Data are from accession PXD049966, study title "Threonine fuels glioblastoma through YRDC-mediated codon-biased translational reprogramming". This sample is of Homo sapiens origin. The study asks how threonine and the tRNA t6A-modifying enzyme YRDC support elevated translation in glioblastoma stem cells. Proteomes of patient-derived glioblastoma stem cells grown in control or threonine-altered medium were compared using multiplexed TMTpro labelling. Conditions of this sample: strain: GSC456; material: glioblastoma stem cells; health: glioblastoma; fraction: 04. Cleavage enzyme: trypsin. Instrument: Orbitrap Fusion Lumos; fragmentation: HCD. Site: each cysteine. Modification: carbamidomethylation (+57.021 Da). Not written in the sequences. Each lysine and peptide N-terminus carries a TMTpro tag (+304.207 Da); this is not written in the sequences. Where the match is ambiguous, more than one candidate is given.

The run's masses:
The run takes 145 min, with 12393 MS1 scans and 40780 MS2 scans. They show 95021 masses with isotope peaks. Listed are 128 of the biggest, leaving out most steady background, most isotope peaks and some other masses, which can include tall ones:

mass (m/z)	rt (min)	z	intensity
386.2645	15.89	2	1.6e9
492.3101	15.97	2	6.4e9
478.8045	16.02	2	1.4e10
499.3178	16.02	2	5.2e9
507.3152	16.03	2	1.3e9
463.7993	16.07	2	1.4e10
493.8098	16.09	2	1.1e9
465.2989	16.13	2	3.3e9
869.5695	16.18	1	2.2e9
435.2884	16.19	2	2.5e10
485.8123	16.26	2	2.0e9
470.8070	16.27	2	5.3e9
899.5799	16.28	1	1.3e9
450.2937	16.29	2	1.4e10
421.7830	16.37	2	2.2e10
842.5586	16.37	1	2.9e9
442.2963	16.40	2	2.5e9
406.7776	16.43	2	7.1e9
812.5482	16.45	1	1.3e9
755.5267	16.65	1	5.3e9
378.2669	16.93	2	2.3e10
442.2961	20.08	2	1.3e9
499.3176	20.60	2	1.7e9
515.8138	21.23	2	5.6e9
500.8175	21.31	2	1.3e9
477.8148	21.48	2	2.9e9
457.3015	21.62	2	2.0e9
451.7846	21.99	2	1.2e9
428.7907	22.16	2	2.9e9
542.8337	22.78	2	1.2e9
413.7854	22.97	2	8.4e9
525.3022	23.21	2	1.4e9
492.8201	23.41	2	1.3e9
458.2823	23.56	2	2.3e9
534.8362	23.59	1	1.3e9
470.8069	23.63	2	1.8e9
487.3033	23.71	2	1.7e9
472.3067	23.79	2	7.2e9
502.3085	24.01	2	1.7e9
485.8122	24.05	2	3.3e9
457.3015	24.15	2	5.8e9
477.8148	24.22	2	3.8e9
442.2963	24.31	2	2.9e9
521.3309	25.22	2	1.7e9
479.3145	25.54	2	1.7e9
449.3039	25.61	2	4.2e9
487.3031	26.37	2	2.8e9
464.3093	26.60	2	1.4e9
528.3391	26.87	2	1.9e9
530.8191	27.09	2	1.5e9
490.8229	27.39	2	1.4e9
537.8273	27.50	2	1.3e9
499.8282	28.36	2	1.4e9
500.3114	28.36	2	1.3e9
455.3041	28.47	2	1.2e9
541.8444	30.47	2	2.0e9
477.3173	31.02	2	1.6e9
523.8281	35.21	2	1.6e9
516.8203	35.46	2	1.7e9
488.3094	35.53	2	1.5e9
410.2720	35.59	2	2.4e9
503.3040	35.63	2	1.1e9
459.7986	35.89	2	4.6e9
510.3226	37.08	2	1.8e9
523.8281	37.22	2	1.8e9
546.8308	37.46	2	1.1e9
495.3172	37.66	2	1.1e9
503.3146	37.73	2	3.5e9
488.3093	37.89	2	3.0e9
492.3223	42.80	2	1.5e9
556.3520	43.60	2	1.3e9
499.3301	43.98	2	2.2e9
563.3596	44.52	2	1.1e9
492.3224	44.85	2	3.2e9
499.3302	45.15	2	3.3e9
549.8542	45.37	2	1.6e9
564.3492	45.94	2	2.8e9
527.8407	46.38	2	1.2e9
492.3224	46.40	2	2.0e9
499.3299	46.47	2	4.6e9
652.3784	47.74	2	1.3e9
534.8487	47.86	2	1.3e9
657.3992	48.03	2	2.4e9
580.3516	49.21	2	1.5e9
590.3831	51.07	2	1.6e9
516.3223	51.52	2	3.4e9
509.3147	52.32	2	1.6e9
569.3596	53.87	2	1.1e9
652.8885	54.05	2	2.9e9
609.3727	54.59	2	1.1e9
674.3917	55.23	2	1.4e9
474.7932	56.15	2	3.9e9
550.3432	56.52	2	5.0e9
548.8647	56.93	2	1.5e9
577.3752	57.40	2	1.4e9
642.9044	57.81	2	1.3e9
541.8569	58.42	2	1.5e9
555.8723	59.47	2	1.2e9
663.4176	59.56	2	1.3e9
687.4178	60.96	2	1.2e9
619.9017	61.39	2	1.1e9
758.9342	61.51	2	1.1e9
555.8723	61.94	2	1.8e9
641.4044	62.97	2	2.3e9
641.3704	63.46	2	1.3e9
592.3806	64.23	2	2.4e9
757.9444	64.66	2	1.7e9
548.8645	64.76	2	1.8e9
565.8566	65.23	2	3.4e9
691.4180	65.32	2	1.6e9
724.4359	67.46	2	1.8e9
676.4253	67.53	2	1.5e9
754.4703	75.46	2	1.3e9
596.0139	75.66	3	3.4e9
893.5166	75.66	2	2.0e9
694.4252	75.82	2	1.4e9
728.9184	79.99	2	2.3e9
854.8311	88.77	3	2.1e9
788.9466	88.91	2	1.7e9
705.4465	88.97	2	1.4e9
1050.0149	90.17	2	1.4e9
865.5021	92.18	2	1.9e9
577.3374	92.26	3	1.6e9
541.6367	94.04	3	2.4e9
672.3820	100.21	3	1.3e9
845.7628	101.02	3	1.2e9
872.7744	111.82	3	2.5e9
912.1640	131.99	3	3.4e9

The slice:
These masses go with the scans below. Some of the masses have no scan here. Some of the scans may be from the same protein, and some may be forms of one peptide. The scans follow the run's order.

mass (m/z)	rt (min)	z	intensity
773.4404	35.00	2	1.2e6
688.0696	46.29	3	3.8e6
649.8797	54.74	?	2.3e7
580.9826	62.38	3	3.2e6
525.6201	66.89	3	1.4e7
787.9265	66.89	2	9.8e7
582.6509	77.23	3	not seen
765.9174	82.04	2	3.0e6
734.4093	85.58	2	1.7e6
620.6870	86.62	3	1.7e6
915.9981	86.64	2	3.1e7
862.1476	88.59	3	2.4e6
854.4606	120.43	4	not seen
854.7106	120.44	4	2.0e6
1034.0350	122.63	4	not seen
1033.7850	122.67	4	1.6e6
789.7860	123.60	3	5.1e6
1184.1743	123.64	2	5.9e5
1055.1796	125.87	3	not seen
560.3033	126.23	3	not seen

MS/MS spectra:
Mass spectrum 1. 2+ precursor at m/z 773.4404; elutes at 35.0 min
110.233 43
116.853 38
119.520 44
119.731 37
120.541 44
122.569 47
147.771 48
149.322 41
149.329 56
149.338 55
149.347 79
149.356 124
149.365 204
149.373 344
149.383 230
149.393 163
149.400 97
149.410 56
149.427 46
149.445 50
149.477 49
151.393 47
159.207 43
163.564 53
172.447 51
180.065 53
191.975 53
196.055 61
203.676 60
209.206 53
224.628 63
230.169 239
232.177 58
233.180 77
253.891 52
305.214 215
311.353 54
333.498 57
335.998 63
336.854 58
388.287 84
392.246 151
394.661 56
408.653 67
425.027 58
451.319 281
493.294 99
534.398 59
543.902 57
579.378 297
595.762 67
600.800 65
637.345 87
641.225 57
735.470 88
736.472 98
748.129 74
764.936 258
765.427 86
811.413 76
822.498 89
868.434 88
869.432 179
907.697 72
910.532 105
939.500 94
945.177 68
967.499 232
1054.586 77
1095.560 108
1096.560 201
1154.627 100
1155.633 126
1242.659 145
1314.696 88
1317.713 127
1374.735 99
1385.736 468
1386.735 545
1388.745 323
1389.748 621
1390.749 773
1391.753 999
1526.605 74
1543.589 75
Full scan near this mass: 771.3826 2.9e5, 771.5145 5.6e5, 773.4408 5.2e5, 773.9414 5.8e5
Labelled peaks: 451.319 y1 +K, 579.378 y2 +Q, 735.470 y4 +GV, 822.498 y5 +S, 1154.627 y9, 392.246 b1 +S, 493.294 b2 +T, 637.345 b4 +GS, 811.413 b6 +SS, 868.434 b7 +G, 967.499 b8 +V, 1095.560 b9 +Q, 939.500 a8, 305.214 intact tag, 1155.633 y9 iso1
Call: STGSSSGVQK
Probability correct: 99%
Alternatives: nothing close
From: DNA polymerase kappa (POLK, Q9UBT6)

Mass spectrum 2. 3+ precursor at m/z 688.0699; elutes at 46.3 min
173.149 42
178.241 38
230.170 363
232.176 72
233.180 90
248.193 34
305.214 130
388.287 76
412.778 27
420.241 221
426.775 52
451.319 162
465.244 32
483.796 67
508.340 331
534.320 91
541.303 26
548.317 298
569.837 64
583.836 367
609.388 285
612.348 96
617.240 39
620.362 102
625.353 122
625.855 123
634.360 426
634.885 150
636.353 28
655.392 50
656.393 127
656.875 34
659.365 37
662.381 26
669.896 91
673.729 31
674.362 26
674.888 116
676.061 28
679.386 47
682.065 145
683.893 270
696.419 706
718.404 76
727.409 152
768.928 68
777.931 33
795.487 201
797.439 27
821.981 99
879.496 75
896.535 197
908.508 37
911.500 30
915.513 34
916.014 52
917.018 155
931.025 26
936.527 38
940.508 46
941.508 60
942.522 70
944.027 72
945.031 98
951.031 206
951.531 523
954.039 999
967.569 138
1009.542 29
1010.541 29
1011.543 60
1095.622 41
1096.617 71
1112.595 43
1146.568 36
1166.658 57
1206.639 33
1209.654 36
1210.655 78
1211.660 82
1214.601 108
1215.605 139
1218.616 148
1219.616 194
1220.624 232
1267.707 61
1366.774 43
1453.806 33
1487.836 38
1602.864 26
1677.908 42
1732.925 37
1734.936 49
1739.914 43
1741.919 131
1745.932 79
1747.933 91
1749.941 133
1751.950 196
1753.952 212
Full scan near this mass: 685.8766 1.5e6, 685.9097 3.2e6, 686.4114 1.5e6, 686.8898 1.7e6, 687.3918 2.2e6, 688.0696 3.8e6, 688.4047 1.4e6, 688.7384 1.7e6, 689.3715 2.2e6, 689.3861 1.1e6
Labelled peaks: 451.319 y1 +K, 508.340 y2 +G, 609.388 y3 +T, 696.419 y4 +S, 795.487 y5 +V, 896.535 y6 +T, 967.569 y7 +A, 1096.617 y8 +E, 1210.655 y9 +N, 821.981 y10++ +K, 420.241 b1 +D, 426.775 b2++ +K, 483.796 b3++ +N, 1095.622 b4 +E, 548.317 b4++, 1166.658 b5 +A, 583.836 b5++, 1267.707 b6 +T, 634.360 b6++, 1366.774 b7 +V, 683.893 b7++, 1453.806 b8 +S, 727.409 b8++, 777.931 b9++ +T, 679.386 y4-NH3, 625.353 b6-H2O++, 674.888 b7-H2O++, 718.404 b8-H2O++, 768.928 b9-H2O++, 797.439 b10-H2O++, 682.065 precursor-H2O+++, 305.214 intact tag, 625.855 b6-H2O++ iso1, 1211.660 y9 iso1
Call: DKNEATVSTGK
Probability correct: 99%
Alternatives: nothing close
From: HBS1-like protein (HBS1L, Q9Y450)

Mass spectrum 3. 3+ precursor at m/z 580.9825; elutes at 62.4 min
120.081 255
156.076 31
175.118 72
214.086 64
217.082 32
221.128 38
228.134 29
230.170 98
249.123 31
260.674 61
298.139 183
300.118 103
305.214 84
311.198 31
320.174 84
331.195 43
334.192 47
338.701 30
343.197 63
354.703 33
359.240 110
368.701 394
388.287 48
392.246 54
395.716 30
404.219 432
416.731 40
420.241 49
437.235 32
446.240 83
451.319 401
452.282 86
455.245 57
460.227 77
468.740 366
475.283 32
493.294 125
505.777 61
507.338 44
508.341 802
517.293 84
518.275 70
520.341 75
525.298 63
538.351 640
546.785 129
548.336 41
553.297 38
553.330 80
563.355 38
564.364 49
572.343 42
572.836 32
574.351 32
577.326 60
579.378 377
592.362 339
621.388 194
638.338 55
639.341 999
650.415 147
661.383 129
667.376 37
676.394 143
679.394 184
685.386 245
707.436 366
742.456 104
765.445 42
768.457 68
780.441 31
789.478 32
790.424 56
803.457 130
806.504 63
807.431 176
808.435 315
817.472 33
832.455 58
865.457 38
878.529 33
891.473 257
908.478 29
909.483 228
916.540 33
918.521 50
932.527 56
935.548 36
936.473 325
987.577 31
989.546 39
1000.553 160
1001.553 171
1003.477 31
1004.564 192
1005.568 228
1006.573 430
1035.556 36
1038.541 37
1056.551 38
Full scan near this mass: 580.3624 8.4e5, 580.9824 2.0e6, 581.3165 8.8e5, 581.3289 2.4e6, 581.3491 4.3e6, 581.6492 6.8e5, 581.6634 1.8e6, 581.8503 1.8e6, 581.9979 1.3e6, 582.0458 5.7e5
Labelled peaks: 451.319 y1 +K, 538.351 y2 +S, 685.386 y3 +M(+15.99), 343.197 y3++, 832.455 y4 +F, 416.731 y4++, 392.246 b1 +S, 493.294 b2 +T, 592.362 b3 +V, 679.394 b4 +S, 808.435 b5 +E, 909.483 b6 +T, 1056.551 b7 +F, 520.341 y2-H2O, 260.674 y2-H2O++, 621.388 y3-CH4SO, 667.376 y3-H2O, 311.198 y3-CH4SO++, 334.192 y3-H2O++, 768.457 y4-CH4SO, 475.283 b2-H2O, 574.351 b3-H2O, 661.383 b4-H2O, 790.424 b5-H2O, 891.473 b6-H2O, 1038.541 b7-H2O, 564.364 a3, 780.441 a5, 120.081 imm F, 305.214 intact tag
Call: STVSETFM(+15.99)SK
Probability correct: 99%
Alternatives: nothing close
From: SLIT-ROBO Rho GTPase-activating protein 2 (SRGAP2, O75044) (or a close relative)

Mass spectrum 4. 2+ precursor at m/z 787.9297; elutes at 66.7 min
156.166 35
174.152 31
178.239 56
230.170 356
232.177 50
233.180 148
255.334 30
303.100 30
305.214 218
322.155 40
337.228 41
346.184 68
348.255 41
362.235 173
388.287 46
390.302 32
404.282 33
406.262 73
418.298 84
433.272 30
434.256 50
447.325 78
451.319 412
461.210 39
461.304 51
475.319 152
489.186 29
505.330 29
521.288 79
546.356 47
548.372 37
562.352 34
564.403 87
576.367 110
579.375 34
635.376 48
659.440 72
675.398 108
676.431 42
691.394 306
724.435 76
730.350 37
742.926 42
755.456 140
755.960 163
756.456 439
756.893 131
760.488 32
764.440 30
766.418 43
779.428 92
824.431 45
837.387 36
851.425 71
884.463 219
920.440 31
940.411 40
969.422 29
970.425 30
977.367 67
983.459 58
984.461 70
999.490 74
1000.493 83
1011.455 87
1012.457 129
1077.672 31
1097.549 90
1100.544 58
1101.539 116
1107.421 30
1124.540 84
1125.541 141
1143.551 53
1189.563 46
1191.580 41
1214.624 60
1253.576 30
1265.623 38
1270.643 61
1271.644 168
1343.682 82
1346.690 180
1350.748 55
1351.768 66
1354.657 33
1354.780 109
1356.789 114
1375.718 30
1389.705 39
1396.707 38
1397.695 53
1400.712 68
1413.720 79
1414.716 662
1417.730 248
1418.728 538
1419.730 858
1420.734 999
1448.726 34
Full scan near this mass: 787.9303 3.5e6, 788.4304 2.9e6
Labelled peaks: 451.319 y1 +K, 564.403 y2 +L, 724.435 y3 +C, 884.463 y4 +C, 999.490 y5 +D, 1100.544 y6 +T, 362.235 b1 +G, 475.319 b2 +L, 576.367 b3 +T, 691.394 b4 +D, 851.425 b5 +C, 1011.455 b6 +C, 1124.540 b7 +L, 447.325 a2, 548.372 a3, 983.459 a6, 305.214 intact tag, 984.461 a6 iso1, 1000.493 y5 iso1
Call: GLTDCCLK
Probability correct: 99%
Alternatives: nothing close
From: Mitochondrial ornithine transporter 1 (SLC25A15, Q9Y619)

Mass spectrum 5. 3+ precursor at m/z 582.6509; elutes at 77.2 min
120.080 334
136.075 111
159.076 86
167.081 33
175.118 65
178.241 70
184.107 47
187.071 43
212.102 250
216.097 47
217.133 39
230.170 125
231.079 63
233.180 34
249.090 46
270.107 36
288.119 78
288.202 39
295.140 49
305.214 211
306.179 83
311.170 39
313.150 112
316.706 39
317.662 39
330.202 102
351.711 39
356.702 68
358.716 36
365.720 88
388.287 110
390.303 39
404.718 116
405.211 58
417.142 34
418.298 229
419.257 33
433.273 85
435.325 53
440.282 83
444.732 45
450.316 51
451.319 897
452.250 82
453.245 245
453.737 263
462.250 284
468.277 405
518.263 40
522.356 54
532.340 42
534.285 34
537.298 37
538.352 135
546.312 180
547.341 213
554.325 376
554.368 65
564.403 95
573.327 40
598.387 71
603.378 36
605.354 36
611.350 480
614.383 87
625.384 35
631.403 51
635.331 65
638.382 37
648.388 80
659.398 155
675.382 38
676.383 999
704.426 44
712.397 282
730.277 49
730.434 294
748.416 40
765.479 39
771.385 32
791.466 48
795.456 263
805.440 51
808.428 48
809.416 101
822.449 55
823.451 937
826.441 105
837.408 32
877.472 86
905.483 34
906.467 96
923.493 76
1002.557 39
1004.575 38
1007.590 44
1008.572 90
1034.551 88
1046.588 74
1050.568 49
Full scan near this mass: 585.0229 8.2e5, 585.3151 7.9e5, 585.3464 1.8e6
Labelled peaks: 451.319 y1 +K, 611.350 y2 +C, 306.179 y2++, 712.397 y3 +T, 356.702 y3++, 826.441 y4 +N, 923.493 y5 +P, 462.250 y5++, 418.298 b1 +L, 547.341 b2 +E, 676.383 b3 +E, 823.451 b4 +F, 1034.551 b6 +PN, 808.428 y4-H2O, 809.416 y4-NH3, 404.718 y4-H2O++, 405.211 y4-NH3++, 905.483 y5-H2O, 906.467 y5-NH3, 453.245 y5-H2O++, 453.737 y5-NH3++, 805.440 b4-H2O, 390.303 a1, 648.388 a3, 795.456 a4, 184.107 int PN-CO, 212.102 int PN, 216.097 int NT, 295.140 int PNT-H2O, 313.150 int PNT, 120.080 imm F, 305.214 intact tag
Call: LEEFPNTCK
Probability correct: 99%
Alternatives: nothing close
From: Lon protease homolog 2, peroxisomal (LONP2, Q86WA8)

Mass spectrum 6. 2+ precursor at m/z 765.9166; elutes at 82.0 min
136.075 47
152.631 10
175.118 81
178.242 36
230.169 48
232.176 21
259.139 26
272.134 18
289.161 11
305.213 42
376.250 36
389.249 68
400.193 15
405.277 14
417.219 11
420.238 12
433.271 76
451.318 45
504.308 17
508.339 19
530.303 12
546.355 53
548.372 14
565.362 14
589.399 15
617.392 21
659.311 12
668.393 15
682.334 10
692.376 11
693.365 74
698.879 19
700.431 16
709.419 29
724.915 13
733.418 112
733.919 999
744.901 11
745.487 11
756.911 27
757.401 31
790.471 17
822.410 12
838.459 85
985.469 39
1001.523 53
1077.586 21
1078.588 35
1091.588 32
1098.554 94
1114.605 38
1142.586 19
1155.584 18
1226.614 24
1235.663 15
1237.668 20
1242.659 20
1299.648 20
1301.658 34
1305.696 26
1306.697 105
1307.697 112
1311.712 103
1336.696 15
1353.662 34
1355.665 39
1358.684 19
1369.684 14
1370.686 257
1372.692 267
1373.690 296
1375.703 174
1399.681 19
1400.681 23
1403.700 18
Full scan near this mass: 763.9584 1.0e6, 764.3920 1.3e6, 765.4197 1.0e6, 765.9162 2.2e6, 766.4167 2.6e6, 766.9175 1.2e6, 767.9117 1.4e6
Labelled peaks: 175.118 y1 +R, 289.161 y2 +N, 417.219 y3 +Q, 530.303 y4 +L, 693.365 y5 +Y, 822.410 y6 +E, 985.469 y7 +Y, 1098.554 y8 +L, 433.271 b1 +Q, 546.355 b2 +L, 709.419 b3 +Y, 838.459 b4 +E, 1001.523 b5 +Y, 1114.605 b6 +L, 1242.659 b7 +Q, 272.134 y2-NH3, 400.193 y3-NH3, 405.277 a1, 756.911 precursor-H2O++, 757.401 precursor-NH3++, 136.075 imm Y, 305.213 intact tag
Call: QLYEYLQNR
Probability correct: 99%
Alternatives: nothing close
From: Nucleolar protein 58 (NOP58, Q9Y2X3)

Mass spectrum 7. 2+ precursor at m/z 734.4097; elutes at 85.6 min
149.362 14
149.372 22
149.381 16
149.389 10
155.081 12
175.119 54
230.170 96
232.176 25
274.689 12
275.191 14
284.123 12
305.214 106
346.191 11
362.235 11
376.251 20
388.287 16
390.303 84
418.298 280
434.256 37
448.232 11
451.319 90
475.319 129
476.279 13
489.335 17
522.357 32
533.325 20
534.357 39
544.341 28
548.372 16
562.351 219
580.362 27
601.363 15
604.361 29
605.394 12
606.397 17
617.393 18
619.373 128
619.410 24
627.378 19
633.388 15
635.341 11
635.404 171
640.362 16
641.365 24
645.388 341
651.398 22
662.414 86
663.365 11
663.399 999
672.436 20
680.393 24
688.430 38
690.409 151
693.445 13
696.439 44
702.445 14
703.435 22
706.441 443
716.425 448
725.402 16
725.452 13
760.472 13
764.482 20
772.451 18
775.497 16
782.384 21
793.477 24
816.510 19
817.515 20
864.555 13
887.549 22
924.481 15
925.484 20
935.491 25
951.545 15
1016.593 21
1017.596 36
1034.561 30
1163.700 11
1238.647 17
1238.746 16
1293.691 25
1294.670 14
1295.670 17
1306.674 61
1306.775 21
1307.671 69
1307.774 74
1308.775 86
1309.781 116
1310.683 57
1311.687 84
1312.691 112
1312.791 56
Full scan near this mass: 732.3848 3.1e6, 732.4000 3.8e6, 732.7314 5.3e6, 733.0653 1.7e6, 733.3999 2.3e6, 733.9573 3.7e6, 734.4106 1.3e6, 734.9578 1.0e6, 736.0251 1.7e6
Labelled peaks: 175.119 y1 +R, 935.491 y8, 1034.561 y9 +V, 434.256 b1 +E, 533.325 b2 +V, 680.393 b3 +F, 793.477 b4 +L, 951.545 b6 +GT, 1293.691 b9 +LND, 725.402 precursor-H2O++, 305.214 intact tag
Call: EVFLGTLNDR
Probability correct: 80%
Alternatives: another sequence or form (confidence 20%)
From: UDP-glucose:glycoprotein glucosyltransferase 2 (UGGT2, Q9NYU1), if the peptide is right

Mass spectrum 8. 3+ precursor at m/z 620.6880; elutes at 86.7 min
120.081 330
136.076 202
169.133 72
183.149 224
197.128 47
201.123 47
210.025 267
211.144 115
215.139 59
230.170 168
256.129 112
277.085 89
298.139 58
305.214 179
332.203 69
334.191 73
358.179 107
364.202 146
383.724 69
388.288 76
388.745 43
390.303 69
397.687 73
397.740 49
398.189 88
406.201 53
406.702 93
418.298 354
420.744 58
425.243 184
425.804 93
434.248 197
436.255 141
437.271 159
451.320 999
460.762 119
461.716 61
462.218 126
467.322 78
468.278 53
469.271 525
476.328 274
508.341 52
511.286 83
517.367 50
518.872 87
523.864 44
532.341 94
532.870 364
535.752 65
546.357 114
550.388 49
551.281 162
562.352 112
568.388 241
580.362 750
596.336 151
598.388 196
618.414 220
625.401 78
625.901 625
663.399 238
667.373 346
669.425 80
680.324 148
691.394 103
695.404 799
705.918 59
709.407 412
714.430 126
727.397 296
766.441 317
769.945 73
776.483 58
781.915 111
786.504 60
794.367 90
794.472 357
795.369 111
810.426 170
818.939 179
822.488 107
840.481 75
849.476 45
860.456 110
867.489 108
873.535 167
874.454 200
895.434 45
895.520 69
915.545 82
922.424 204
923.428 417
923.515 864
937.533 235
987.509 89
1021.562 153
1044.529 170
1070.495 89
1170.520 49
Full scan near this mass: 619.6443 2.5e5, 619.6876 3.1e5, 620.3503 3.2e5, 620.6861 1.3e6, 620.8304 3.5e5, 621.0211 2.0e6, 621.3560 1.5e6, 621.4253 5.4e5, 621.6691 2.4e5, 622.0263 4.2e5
Labelled peaks: 451.320 y1 +K, 580.362 y2 +E, 727.397 y3 +M(+15.99), 364.202 y3++, 840.481 y4 +L, 420.744 y4++, 937.533 y5 +P, 469.271 y5++, 418.298 b1 +I, 695.404 b3 +YN, 794.472 b4 +V, 923.515 b5 +E, 562.352 y2-H2O, 663.399 y3-CH4SO, 332.203 y3-CH4SO++, 776.483 y4-CH4SO, 388.745 y4-CH4SO++, 873.535 y5-CH4SO, 437.271 y5-CH4SO++, 460.762 y5-NH3++, 390.303 a1, 895.520 a5, 358.179 int PLM(+15.99), 136.076 imm Y, 305.214 intact tag
Call: IYNVEPLM(+15.99)EK
Probability correct: 99%
Alternatives: nothing close
From: WD repeat domain phosphoinositide-interacting protein 4 (WDR45, Q9Y484)

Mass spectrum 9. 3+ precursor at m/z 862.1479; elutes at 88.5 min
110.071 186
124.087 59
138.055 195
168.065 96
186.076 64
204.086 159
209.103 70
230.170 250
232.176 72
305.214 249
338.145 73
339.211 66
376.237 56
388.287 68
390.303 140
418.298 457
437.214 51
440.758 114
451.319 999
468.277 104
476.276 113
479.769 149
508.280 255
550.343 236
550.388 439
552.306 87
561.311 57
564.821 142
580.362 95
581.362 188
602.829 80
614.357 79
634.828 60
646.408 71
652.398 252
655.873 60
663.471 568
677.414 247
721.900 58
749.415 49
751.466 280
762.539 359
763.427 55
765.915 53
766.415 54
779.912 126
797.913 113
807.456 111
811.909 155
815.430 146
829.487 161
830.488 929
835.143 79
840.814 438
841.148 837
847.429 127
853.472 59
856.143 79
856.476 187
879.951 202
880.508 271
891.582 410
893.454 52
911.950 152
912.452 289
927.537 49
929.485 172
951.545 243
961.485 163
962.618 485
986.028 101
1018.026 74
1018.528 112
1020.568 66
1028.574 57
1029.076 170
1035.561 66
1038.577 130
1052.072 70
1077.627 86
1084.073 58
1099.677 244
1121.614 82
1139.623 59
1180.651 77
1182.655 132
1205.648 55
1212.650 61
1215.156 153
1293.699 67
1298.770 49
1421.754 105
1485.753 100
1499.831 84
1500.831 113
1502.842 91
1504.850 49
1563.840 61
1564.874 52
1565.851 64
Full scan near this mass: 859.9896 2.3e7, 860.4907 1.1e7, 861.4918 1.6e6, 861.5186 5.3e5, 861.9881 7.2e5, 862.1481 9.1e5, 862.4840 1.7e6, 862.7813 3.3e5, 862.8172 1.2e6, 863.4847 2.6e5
Labelled peaks: 451.319 y1 +K, 550.388 y2 +V, 663.471 y3 +L, 762.539 y4 +V, 891.582 y5 +E, 962.618 y6 +A, 1099.677 y7 +H, 550.343 y7++, 1298.770 y9 +AQ, 1084.073 y17++, 418.298 b1 +I, 581.362 b2 +Y, 652.398 b3 +A, 751.466 b4 +V, 880.508 b5 +E, 951.545 b6 +A, 1038.577 b7 +S, 1139.623 b8 +T, 1485.753 b11 +M(+15.99)AQ, 811.909 b12++ +H, 847.429 b13++ +A, 911.950 b14++ +E, 961.485 b15++ +V, 1018.026 b16++ +L, 1052.072 y17-CH4SO++, 1020.568 b7-H2O, 1121.614 b8-H2O, 1293.699 b10-CH4SO, 1421.754 b11-CH4SO, 390.303 a1, 840.814 precursor-CH4SO+++, 856.143 precursor-H2O+++, 856.476 precursor-NH3+++, 209.103 int HA, 338.145 int HAE, 437.214 int HAEV, 110.071 imm H, 305.214 intact tag, 841.148 precursor-CH4SO+++ iso1, 912.452 b14++ iso1, 1018.528 b16++ iso1
Call: IYAVEASTM(+15.99)AQHAEVLVK
Probability correct: 99%
Alternatives: nothing close
From: Histone-arginine methyltransferase CARM1 (CARM1, Q86X55)

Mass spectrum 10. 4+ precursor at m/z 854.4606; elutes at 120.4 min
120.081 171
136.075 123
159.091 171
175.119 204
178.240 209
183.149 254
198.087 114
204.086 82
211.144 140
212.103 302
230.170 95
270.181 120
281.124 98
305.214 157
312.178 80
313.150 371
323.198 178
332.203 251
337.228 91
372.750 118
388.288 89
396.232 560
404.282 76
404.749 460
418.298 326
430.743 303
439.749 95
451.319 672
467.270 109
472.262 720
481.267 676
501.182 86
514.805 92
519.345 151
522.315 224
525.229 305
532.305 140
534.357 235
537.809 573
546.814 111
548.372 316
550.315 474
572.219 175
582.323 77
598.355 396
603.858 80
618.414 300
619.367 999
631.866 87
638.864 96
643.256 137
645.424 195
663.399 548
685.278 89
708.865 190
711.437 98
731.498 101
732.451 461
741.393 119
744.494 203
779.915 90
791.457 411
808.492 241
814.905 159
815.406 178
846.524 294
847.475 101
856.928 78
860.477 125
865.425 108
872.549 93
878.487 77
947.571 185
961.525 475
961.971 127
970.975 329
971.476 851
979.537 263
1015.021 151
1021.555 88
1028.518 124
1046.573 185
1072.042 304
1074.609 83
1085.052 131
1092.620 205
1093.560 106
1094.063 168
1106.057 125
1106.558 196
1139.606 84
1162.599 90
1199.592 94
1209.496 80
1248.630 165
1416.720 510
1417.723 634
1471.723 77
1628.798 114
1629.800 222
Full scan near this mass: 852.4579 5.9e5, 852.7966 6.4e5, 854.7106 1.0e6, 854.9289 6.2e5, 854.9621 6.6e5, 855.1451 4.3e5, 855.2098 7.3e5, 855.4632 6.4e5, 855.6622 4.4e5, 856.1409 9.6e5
Labelled peaks: 175.119 y1 +R, 312.178 y2 +H, 522.315 y4 +PL, 619.367 y5 +P, 732.451 y6 +L, 847.475 y7 +D, 1046.573 y9 +AQ, 1248.630 y11 +SD, 1416.720 y13 +PA, 708.865 y13++, 1628.798 y15 +PD, 814.905 y15++, 865.425 y16++ +T, 970.975 y18++ +PN, 550.315 b3 +GTS, 663.399 b4 +L, 791.457 b5 +Q, 878.487 b6 +S, 979.537 b7 +T, 1092.620 b8 +I, 961.971 y18-H2O++, 532.305 b3-H2O, 860.477 b6-H2O, 961.525 b7-H2O, 1074.609 b8-H2O, 270.181 int LGV, 313.150 int PNT, 525.229 int PNTPD, 305.214 intact tag, 815.406 y15++ iso1, 1417.723 y13 iso1, 1629.800 y15 iso1
Call: GTSLQSTILGVIPNTPDPASDAQDLPPLHR
Probability correct: 99%
Alternatives: nothing close
From: Lon protease homolog 2, peroxisomal (LONP2, Q86WA8)

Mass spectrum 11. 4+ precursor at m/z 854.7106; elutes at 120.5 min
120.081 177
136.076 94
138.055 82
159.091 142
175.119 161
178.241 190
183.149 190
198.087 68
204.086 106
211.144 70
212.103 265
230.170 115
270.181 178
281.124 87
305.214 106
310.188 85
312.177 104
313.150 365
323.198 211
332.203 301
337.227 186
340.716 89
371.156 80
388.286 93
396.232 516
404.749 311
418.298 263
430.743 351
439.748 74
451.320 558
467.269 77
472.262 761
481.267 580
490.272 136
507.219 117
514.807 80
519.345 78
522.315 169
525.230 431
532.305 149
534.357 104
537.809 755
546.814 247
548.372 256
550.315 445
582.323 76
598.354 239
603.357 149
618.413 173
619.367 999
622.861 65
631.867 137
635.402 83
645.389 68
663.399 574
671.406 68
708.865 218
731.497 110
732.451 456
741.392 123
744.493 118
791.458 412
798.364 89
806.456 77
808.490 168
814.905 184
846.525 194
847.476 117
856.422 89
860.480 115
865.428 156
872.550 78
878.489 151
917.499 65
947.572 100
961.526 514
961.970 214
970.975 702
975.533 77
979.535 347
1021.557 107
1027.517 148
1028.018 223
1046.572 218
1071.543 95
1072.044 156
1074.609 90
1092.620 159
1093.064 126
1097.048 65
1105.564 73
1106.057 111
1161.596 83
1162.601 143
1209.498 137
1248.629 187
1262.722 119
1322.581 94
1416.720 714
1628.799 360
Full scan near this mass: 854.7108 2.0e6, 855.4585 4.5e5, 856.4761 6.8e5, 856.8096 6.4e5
Labelled peaks: 175.119 y1 +R, 312.177 y2 +H, 522.315 y4 +PL, 619.367 y5 +P, 310.188 y5++, 732.451 y6 +L, 847.476 y7 +D, 975.533 y8 +Q, 1046.572 y9 +A, 1161.596 y10 +D, 1248.629 y11 +S, 1416.720 y13 +PA, 708.865 y13++, 1628.799 y15 +PD, 814.905 y15++, 865.428 y16++ +T, 970.975 y18++ +PN, 1027.517 y19++ +I, 1105.564 y21++ +GV, 550.315 b3 +GTS, 663.399 b4 +L, 791.458 b5 +Q, 878.489 b6 +S, 979.535 b7 +T, 1092.620 b8 +I, 1262.722 b10 +LG, 856.422 y16-H2O++, 961.970 y18-H2O++, 1097.048 y21-NH3++, 532.305 b3-H2O, 645.389 b4-H2O, 860.480 b6-H2O, 961.526 b7-H2O, 1074.609 b8-H2O, 635.402 a4, 183.149 int IP-CO, 211.144 int IP, 212.103 int PN, 270.181 int LGV, 313.150 int PNT, 371.156 int DPAS, 525.230 int PNTPD, 305.214 intact tag, 1028.018 y19++ iso1, 1106.057 y21++ iso1, 1162.601 y10 iso1
Call: GTSLQSTILGVIPNTPDPASDAQDLPPLHR at M+1
Probability correct: 99%
Alternatives: nothing close
From: Lon protease homolog 2, peroxisomal (LONP2, Q86WA8)

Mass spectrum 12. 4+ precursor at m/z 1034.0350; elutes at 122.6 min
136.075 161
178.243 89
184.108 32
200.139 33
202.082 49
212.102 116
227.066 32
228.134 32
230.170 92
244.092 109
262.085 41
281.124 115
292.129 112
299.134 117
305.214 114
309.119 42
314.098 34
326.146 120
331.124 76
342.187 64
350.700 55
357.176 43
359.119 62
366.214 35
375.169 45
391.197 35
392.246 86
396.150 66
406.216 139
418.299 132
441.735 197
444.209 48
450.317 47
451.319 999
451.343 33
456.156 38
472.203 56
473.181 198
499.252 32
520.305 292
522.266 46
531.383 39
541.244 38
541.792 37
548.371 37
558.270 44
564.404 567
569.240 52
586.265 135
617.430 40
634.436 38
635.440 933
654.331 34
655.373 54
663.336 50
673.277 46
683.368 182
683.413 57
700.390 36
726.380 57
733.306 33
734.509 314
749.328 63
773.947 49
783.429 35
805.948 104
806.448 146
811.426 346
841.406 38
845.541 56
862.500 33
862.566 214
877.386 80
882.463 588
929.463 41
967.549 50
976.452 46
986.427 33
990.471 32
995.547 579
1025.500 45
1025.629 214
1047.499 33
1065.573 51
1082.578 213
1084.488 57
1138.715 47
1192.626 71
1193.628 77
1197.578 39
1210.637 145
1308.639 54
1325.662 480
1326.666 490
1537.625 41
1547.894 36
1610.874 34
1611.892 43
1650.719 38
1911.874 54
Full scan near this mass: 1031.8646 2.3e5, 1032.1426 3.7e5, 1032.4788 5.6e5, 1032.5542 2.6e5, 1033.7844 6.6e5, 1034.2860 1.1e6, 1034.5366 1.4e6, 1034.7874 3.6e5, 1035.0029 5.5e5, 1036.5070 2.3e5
Labelled peaks: 451.319 y1 +K, 564.404 y2 +I, 635.440 y3 +A, 734.509 y4 +V, 862.566 y5 +Q, 1025.629 y6 +Y, 1138.715 y7 +I, 1610.874 y11, 805.948 y11++, 392.246 b1 +S, 520.305 b2 +Q, 683.368 b3 +Y, 811.426 b4 +Q, 882.463 b5 +A, 995.547 b6 +L, 1082.578 b7 +S, 1210.637 b8 +Q, 1325.662 b9 +D, 617.430 y3-H2O, 845.541 y5-NH3, 773.947 y11-CH4SO++, 1192.626 b8-H2O, 1308.639 b9-NH3, 655.373 a3, 783.429 a4, 967.549 a6, 184.108 int PN-CO, 200.139 int NL-CO, 202.082 int NS, 212.102 int PN, 228.134 int NL, 244.092 int QD, 262.085 int NM(+15.99), 281.124 int PNS-H2O, 292.129 int QY, 299.134 int PNS, 326.146 int PNN, 331.124 int SQD, 357.176 int LDQ, 359.119 int DQD, 375.169 int NM(+15.99)I, 391.197 int YQV, 444.209 int LSQD, 472.203 int LDQD, 473.181 int PNNM(+15.99), 499.252 int PNSLS, 586.265 int PNNM(+15.99)I, 749.328 int PNNM(+15.99)IY, 136.075 imm Y, 305.214 intact tag, 806.448 y11++ iso1, 1193.628 b8-H2O iso1, 1326.666 b9 iso1
Call: SQYQALSQDPNSLSNLDQDLPNNM(+15.99)IYQVAIK at M+1
Probability correct: 95%
Alternatives: nothing close
From: UDP-glucose:glycoprotein glucosyltransferase 2 (UGGT2, Q9NYU1)

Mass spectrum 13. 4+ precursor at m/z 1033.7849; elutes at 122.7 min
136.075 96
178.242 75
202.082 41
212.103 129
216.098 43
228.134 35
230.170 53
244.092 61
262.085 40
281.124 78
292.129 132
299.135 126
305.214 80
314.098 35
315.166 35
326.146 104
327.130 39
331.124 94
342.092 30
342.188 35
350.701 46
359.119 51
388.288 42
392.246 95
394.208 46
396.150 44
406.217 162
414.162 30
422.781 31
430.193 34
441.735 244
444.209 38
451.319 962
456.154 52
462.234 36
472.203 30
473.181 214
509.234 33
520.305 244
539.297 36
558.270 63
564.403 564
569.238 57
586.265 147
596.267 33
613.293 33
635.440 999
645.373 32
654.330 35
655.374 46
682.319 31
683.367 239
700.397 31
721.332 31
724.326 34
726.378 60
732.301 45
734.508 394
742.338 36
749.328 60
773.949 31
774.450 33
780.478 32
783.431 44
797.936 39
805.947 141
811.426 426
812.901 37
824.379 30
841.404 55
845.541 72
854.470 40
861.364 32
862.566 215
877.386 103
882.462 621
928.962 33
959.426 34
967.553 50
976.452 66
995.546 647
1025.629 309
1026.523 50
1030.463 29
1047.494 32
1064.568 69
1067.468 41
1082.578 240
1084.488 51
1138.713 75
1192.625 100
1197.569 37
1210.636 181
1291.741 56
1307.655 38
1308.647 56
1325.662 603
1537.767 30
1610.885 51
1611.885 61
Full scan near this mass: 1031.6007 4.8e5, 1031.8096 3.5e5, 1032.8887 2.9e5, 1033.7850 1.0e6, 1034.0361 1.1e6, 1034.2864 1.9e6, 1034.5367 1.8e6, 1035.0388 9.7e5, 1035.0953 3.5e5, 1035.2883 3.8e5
Labelled peaks: 451.319 y1 +K, 564.403 y2 +I, 635.440 y3 +A, 734.508 y4 +V, 862.566 y5 +Q, 1025.629 y6 +Y, 1138.713 y7 +I, 700.397 y9++ +NM(+15.99), 1610.885 y11 +PN, 805.947 y11++, 392.246 b1 +S, 520.305 b2 +Q, 683.367 b3 +Y, 811.426 b4 +Q, 882.462 b5 +A, 995.546 b6 +L, 1082.578 b7 +S, 1210.636 b8 +Q, 1325.662 b9 +D, 845.541 y5-NH3, 773.949 y11-CH4SO++, 1064.568 b7-H2O, 1192.625 b8-H2O, 1307.655 b9-H2O, 1308.647 b9-NH3, 655.374 a3, 783.431 a4, 854.470 a5, 967.553 a6, 202.082 int NS, 212.103 int PN, 216.098 int SQ, 228.134 int NL, 244.092 int QD, 262.085 int NM(+15.99), 281.124 int PNS-H2O, 292.129 int QY, 299.135 int PNS, 315.166 int NSL, 326.146 int PNN, 327.130 int DPN, 331.124 int SQD, 359.119 int DQD, 414.162 int DPNS, 430.193 int SNLD, 444.209 int LSQD, 462.234 int YQVA, 472.203 int LDQD, 473.181 int PNNM(+15.99), 586.265 int PNNM(+15.99)I, 613.293 int PNSLSN, 749.328 int PNNM(+15.99)IY, 136.075 imm Y, 305.214 intact tag, 774.450 y11-CH4SO++ iso1, 1611.885 y11 iso1
Call: SQYQALSQDPNSLSNLDQDLPNNM(+15.99)IYQVAIK
Probability correct: 99%
Alternatives: nothing close
From: UDP-glucose:glycoprotein glucosyltransferase 2 (UGGT2, Q9NYU1)

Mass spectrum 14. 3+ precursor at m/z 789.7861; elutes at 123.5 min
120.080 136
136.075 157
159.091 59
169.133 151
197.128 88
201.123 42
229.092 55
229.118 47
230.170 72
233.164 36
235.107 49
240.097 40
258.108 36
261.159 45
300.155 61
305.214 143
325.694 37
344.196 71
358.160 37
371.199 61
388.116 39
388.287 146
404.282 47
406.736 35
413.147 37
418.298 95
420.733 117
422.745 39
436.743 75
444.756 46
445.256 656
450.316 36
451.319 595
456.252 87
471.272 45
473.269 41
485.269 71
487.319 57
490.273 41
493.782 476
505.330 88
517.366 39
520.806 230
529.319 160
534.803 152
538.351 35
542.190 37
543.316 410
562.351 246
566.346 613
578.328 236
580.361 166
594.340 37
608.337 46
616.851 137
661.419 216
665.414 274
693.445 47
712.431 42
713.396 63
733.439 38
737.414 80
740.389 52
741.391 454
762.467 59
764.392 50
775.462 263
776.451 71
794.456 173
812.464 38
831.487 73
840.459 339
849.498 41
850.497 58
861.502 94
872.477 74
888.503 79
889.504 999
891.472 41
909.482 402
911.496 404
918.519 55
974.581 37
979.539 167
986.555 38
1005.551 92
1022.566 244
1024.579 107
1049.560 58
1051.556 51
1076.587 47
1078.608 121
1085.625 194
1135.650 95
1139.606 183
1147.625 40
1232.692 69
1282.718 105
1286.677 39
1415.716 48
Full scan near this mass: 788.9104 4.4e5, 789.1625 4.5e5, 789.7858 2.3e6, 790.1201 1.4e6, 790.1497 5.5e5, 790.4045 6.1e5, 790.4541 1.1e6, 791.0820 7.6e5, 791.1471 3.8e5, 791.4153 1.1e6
Labelled peaks: 451.319 y1 +K, 566.346 y2 +D, 665.414 y3 +V, 794.456 y4 +E, 909.482 y5 +D, 1022.566 y6 +L, 1135.650 y7 +L, 1282.718 y8 +F, 505.330 b2 +TV, 562.351 b3 +G, 661.419 b4 +V, 775.462 b5 +N, 889.504 b6 +N, 986.555 b7 +P, 1085.625 b8 +V, 1232.692 b9 +F, 776.451 y4-H2O, 891.472 y5-H2O, 487.319 b2-H2O, 872.477 b6-NH3, 344.196 int PVF, 358.160 int LDE, 120.080 imm F, 305.214 intact tag
Call: TVGVNNPVFLLDEVDK
Probability correct: 98%
Alternatives: nothing close
From: Lon protease homolog 2, peroxisomal (LONP2, Q86WA8)

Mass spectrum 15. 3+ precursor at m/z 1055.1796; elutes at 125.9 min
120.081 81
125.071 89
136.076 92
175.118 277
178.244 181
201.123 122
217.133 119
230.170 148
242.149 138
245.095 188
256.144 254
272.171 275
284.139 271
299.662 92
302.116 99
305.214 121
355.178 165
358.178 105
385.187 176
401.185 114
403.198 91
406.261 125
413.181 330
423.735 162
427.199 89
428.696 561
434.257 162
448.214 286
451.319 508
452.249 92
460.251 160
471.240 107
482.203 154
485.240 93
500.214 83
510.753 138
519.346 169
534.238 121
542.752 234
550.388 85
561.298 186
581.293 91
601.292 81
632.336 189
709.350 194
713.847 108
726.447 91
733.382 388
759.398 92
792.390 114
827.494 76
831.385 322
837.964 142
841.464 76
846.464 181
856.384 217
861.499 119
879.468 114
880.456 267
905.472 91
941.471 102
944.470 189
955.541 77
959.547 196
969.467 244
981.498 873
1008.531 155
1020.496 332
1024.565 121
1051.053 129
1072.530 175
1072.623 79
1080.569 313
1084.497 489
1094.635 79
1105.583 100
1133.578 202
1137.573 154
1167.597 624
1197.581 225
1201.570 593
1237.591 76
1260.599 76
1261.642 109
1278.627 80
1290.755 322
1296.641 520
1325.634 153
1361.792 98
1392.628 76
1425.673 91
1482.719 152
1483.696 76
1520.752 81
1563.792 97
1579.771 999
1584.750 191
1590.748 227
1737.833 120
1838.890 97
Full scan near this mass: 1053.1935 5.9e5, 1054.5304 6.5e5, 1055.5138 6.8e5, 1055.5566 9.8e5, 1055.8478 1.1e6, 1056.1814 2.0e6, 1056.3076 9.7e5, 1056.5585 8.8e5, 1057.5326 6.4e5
Labelled peaks: 175.118 y1 +R, 448.214 y4 +GTD, 561.298 y5 +L, 632.336 y6 +A, 733.382 y7 +T, 880.456 y8 +F, 981.498 y9 +T, 1080.569 y10 +V, 1167.597 y11 +S, 1296.641 y12 +E, 1482.719 y13 +W, 1579.771 y14 +P, 1737.833 y16 +GT, 1838.890 y17 +T, 434.257 b1 +E, 581.293 b2 +M(+15.99), 709.350 b3 +Q, 856.384 b4 +M(+15.99), 969.467 b5 +I, 1084.497 b6 +D, 1197.581 b7 +L, 1325.634 b8 +Q, 1483.696 b10 +TG, 1584.750 b11 +T, 1278.627 y12-H2O, 792.390 b4-CH4SO, 905.472 b5-CH4SO, 1020.496 b6-CH4SO, 1133.578 b7-CH4SO, 1261.642 b8-CH4SO, 1520.752 b11-CH4SO, 406.261 a1, 941.471 a5, 242.149 int ALG, 385.187 int TPW, 413.181 int PWE, 500.214 int PWES, 120.081 imm F, 305.214 intact tag
Call: EM(+15.99)QM(+15.99)IDLQTGTPWESVTFTALGTDR
Probability correct: 99%
Alternatives: nothing close
From: Mitochondrial chaperone BCS1 (BCS1L, Q9Y276)

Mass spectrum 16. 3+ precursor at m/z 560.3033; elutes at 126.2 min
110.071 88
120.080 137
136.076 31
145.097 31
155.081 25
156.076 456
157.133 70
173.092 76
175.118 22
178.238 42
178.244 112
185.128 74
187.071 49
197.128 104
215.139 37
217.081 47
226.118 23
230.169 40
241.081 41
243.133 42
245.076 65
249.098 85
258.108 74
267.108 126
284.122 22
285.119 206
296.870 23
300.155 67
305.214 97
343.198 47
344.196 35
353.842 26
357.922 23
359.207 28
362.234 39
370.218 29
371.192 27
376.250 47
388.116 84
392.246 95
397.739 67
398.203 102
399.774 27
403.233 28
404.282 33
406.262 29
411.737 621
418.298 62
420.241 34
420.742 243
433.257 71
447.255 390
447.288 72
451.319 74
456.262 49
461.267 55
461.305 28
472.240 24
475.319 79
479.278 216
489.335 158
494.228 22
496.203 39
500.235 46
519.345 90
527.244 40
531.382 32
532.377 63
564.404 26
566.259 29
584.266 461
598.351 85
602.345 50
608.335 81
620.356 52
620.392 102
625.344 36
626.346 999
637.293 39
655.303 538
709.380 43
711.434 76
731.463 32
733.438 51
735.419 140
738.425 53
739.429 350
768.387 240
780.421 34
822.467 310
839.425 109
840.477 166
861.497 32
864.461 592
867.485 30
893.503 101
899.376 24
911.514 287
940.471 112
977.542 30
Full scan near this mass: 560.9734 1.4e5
Labelled peaks: 156.076 y1 +H, 285.119 y2 +E, 398.203 y3 +L, 527.244 y4 +E, 584.266 y5 +G, 655.303 y6 +A, 768.387 y7 +L, 839.425 y8 +A, 940.471 y9 +T, 392.246 b1 +S, 479.278 b2 +S, 626.346 b3 +F, 739.429 b4 +I, 840.477 b5 +T, 911.514 b6 +A, 267.108 y2-H2O, 566.259 y5-H2O, 637.293 y6-H2O, 461.267 b2-H2O, 608.335 b3-H2O, 822.467 b5-H2O, 893.503 b6-H2O, 598.351 a3, 711.434 a4, 145.097 int TA-CO, 155.081 int TA-H2O, 157.133 int AL-CO, 173.092 int TA, 185.128 int AL, 187.071 int GE, 197.128 int IT-H2O, 215.139 int IT, 243.133 int EL, 258.108 int AGE, 300.155 int GEL, 371.192 int LAGE, 110.071 imm H, 120.080 imm F, 305.214 intact tag
Call: SSFITALAGELEH
Probability correct: 99%
Alternatives: nothing close
From: Mitochondrial chaperone BCS1 (BCS1L, Q9Y276)

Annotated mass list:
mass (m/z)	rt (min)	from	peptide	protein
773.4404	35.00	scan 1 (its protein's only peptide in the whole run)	STGSSSGVQK	POLK (rests on one peptide)
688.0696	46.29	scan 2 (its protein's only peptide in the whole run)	DKNEATVSTGK	HBS1L (rests on one peptide)
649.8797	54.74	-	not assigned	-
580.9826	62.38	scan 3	STVSETFM(+15.99)SK	SRGAP2 (or a close relative)
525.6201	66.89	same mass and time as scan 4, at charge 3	GLTDCCLK	SLC25A15
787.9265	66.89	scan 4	GLTDCCLK	SLC25A15
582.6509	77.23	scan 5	LEEFPNTCK	LONP2
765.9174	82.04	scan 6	QLYEYLQNR	NOP58
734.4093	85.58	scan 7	EVFLGTLNDR (uncertain)	UGGT2, if the peptide is right
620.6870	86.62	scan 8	IYNVEPLM(+15.99)EK	WDR45
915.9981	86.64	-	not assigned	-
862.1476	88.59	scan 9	IYAVEASTM(+15.99)AQHAEVLVK	CARM1
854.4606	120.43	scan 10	GTSLQSTILGVIPNTPDPASDAQDLPPLHR	LONP2
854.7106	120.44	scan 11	GTSLQSTILGVIPNTPDPASDAQDLPPLHR at M+1	LONP2
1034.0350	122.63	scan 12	SQYQALSQDPNSLSNLDQDLPNNM(+15.99)IYQVAIK at M+1	UGGT2
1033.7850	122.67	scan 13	SQYQALSQDPNSLSNLDQDLPNNM(+15.99)IYQVAIK	UGGT2
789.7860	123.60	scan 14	TVGVNNPVFLLDEVDK	LONP2
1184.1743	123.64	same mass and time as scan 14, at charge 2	TVGVNNPVFLLDEVDK	LONP2
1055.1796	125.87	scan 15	EM(+15.99)QM(+15.99)IDLQTGTPWESVTFTALGTDR	BCS1L
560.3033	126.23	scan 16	SSFITALAGELEH	BCS1L

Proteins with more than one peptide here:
- Scans 5, 10, 11 and 14: 3 peptides of Lon protease homolog 2, peroxisomal (LONP2, Q86WA8). These scans cover residues 49-78, 130-138 and 431-446 of its 852 residues.
- Scans 15 and 16: 2 peptides of Mitochondrial chaperone BCS1 (BCS1L, Q9Y276). These scans cover residues 120-144 and 237-249 of its 419 residues.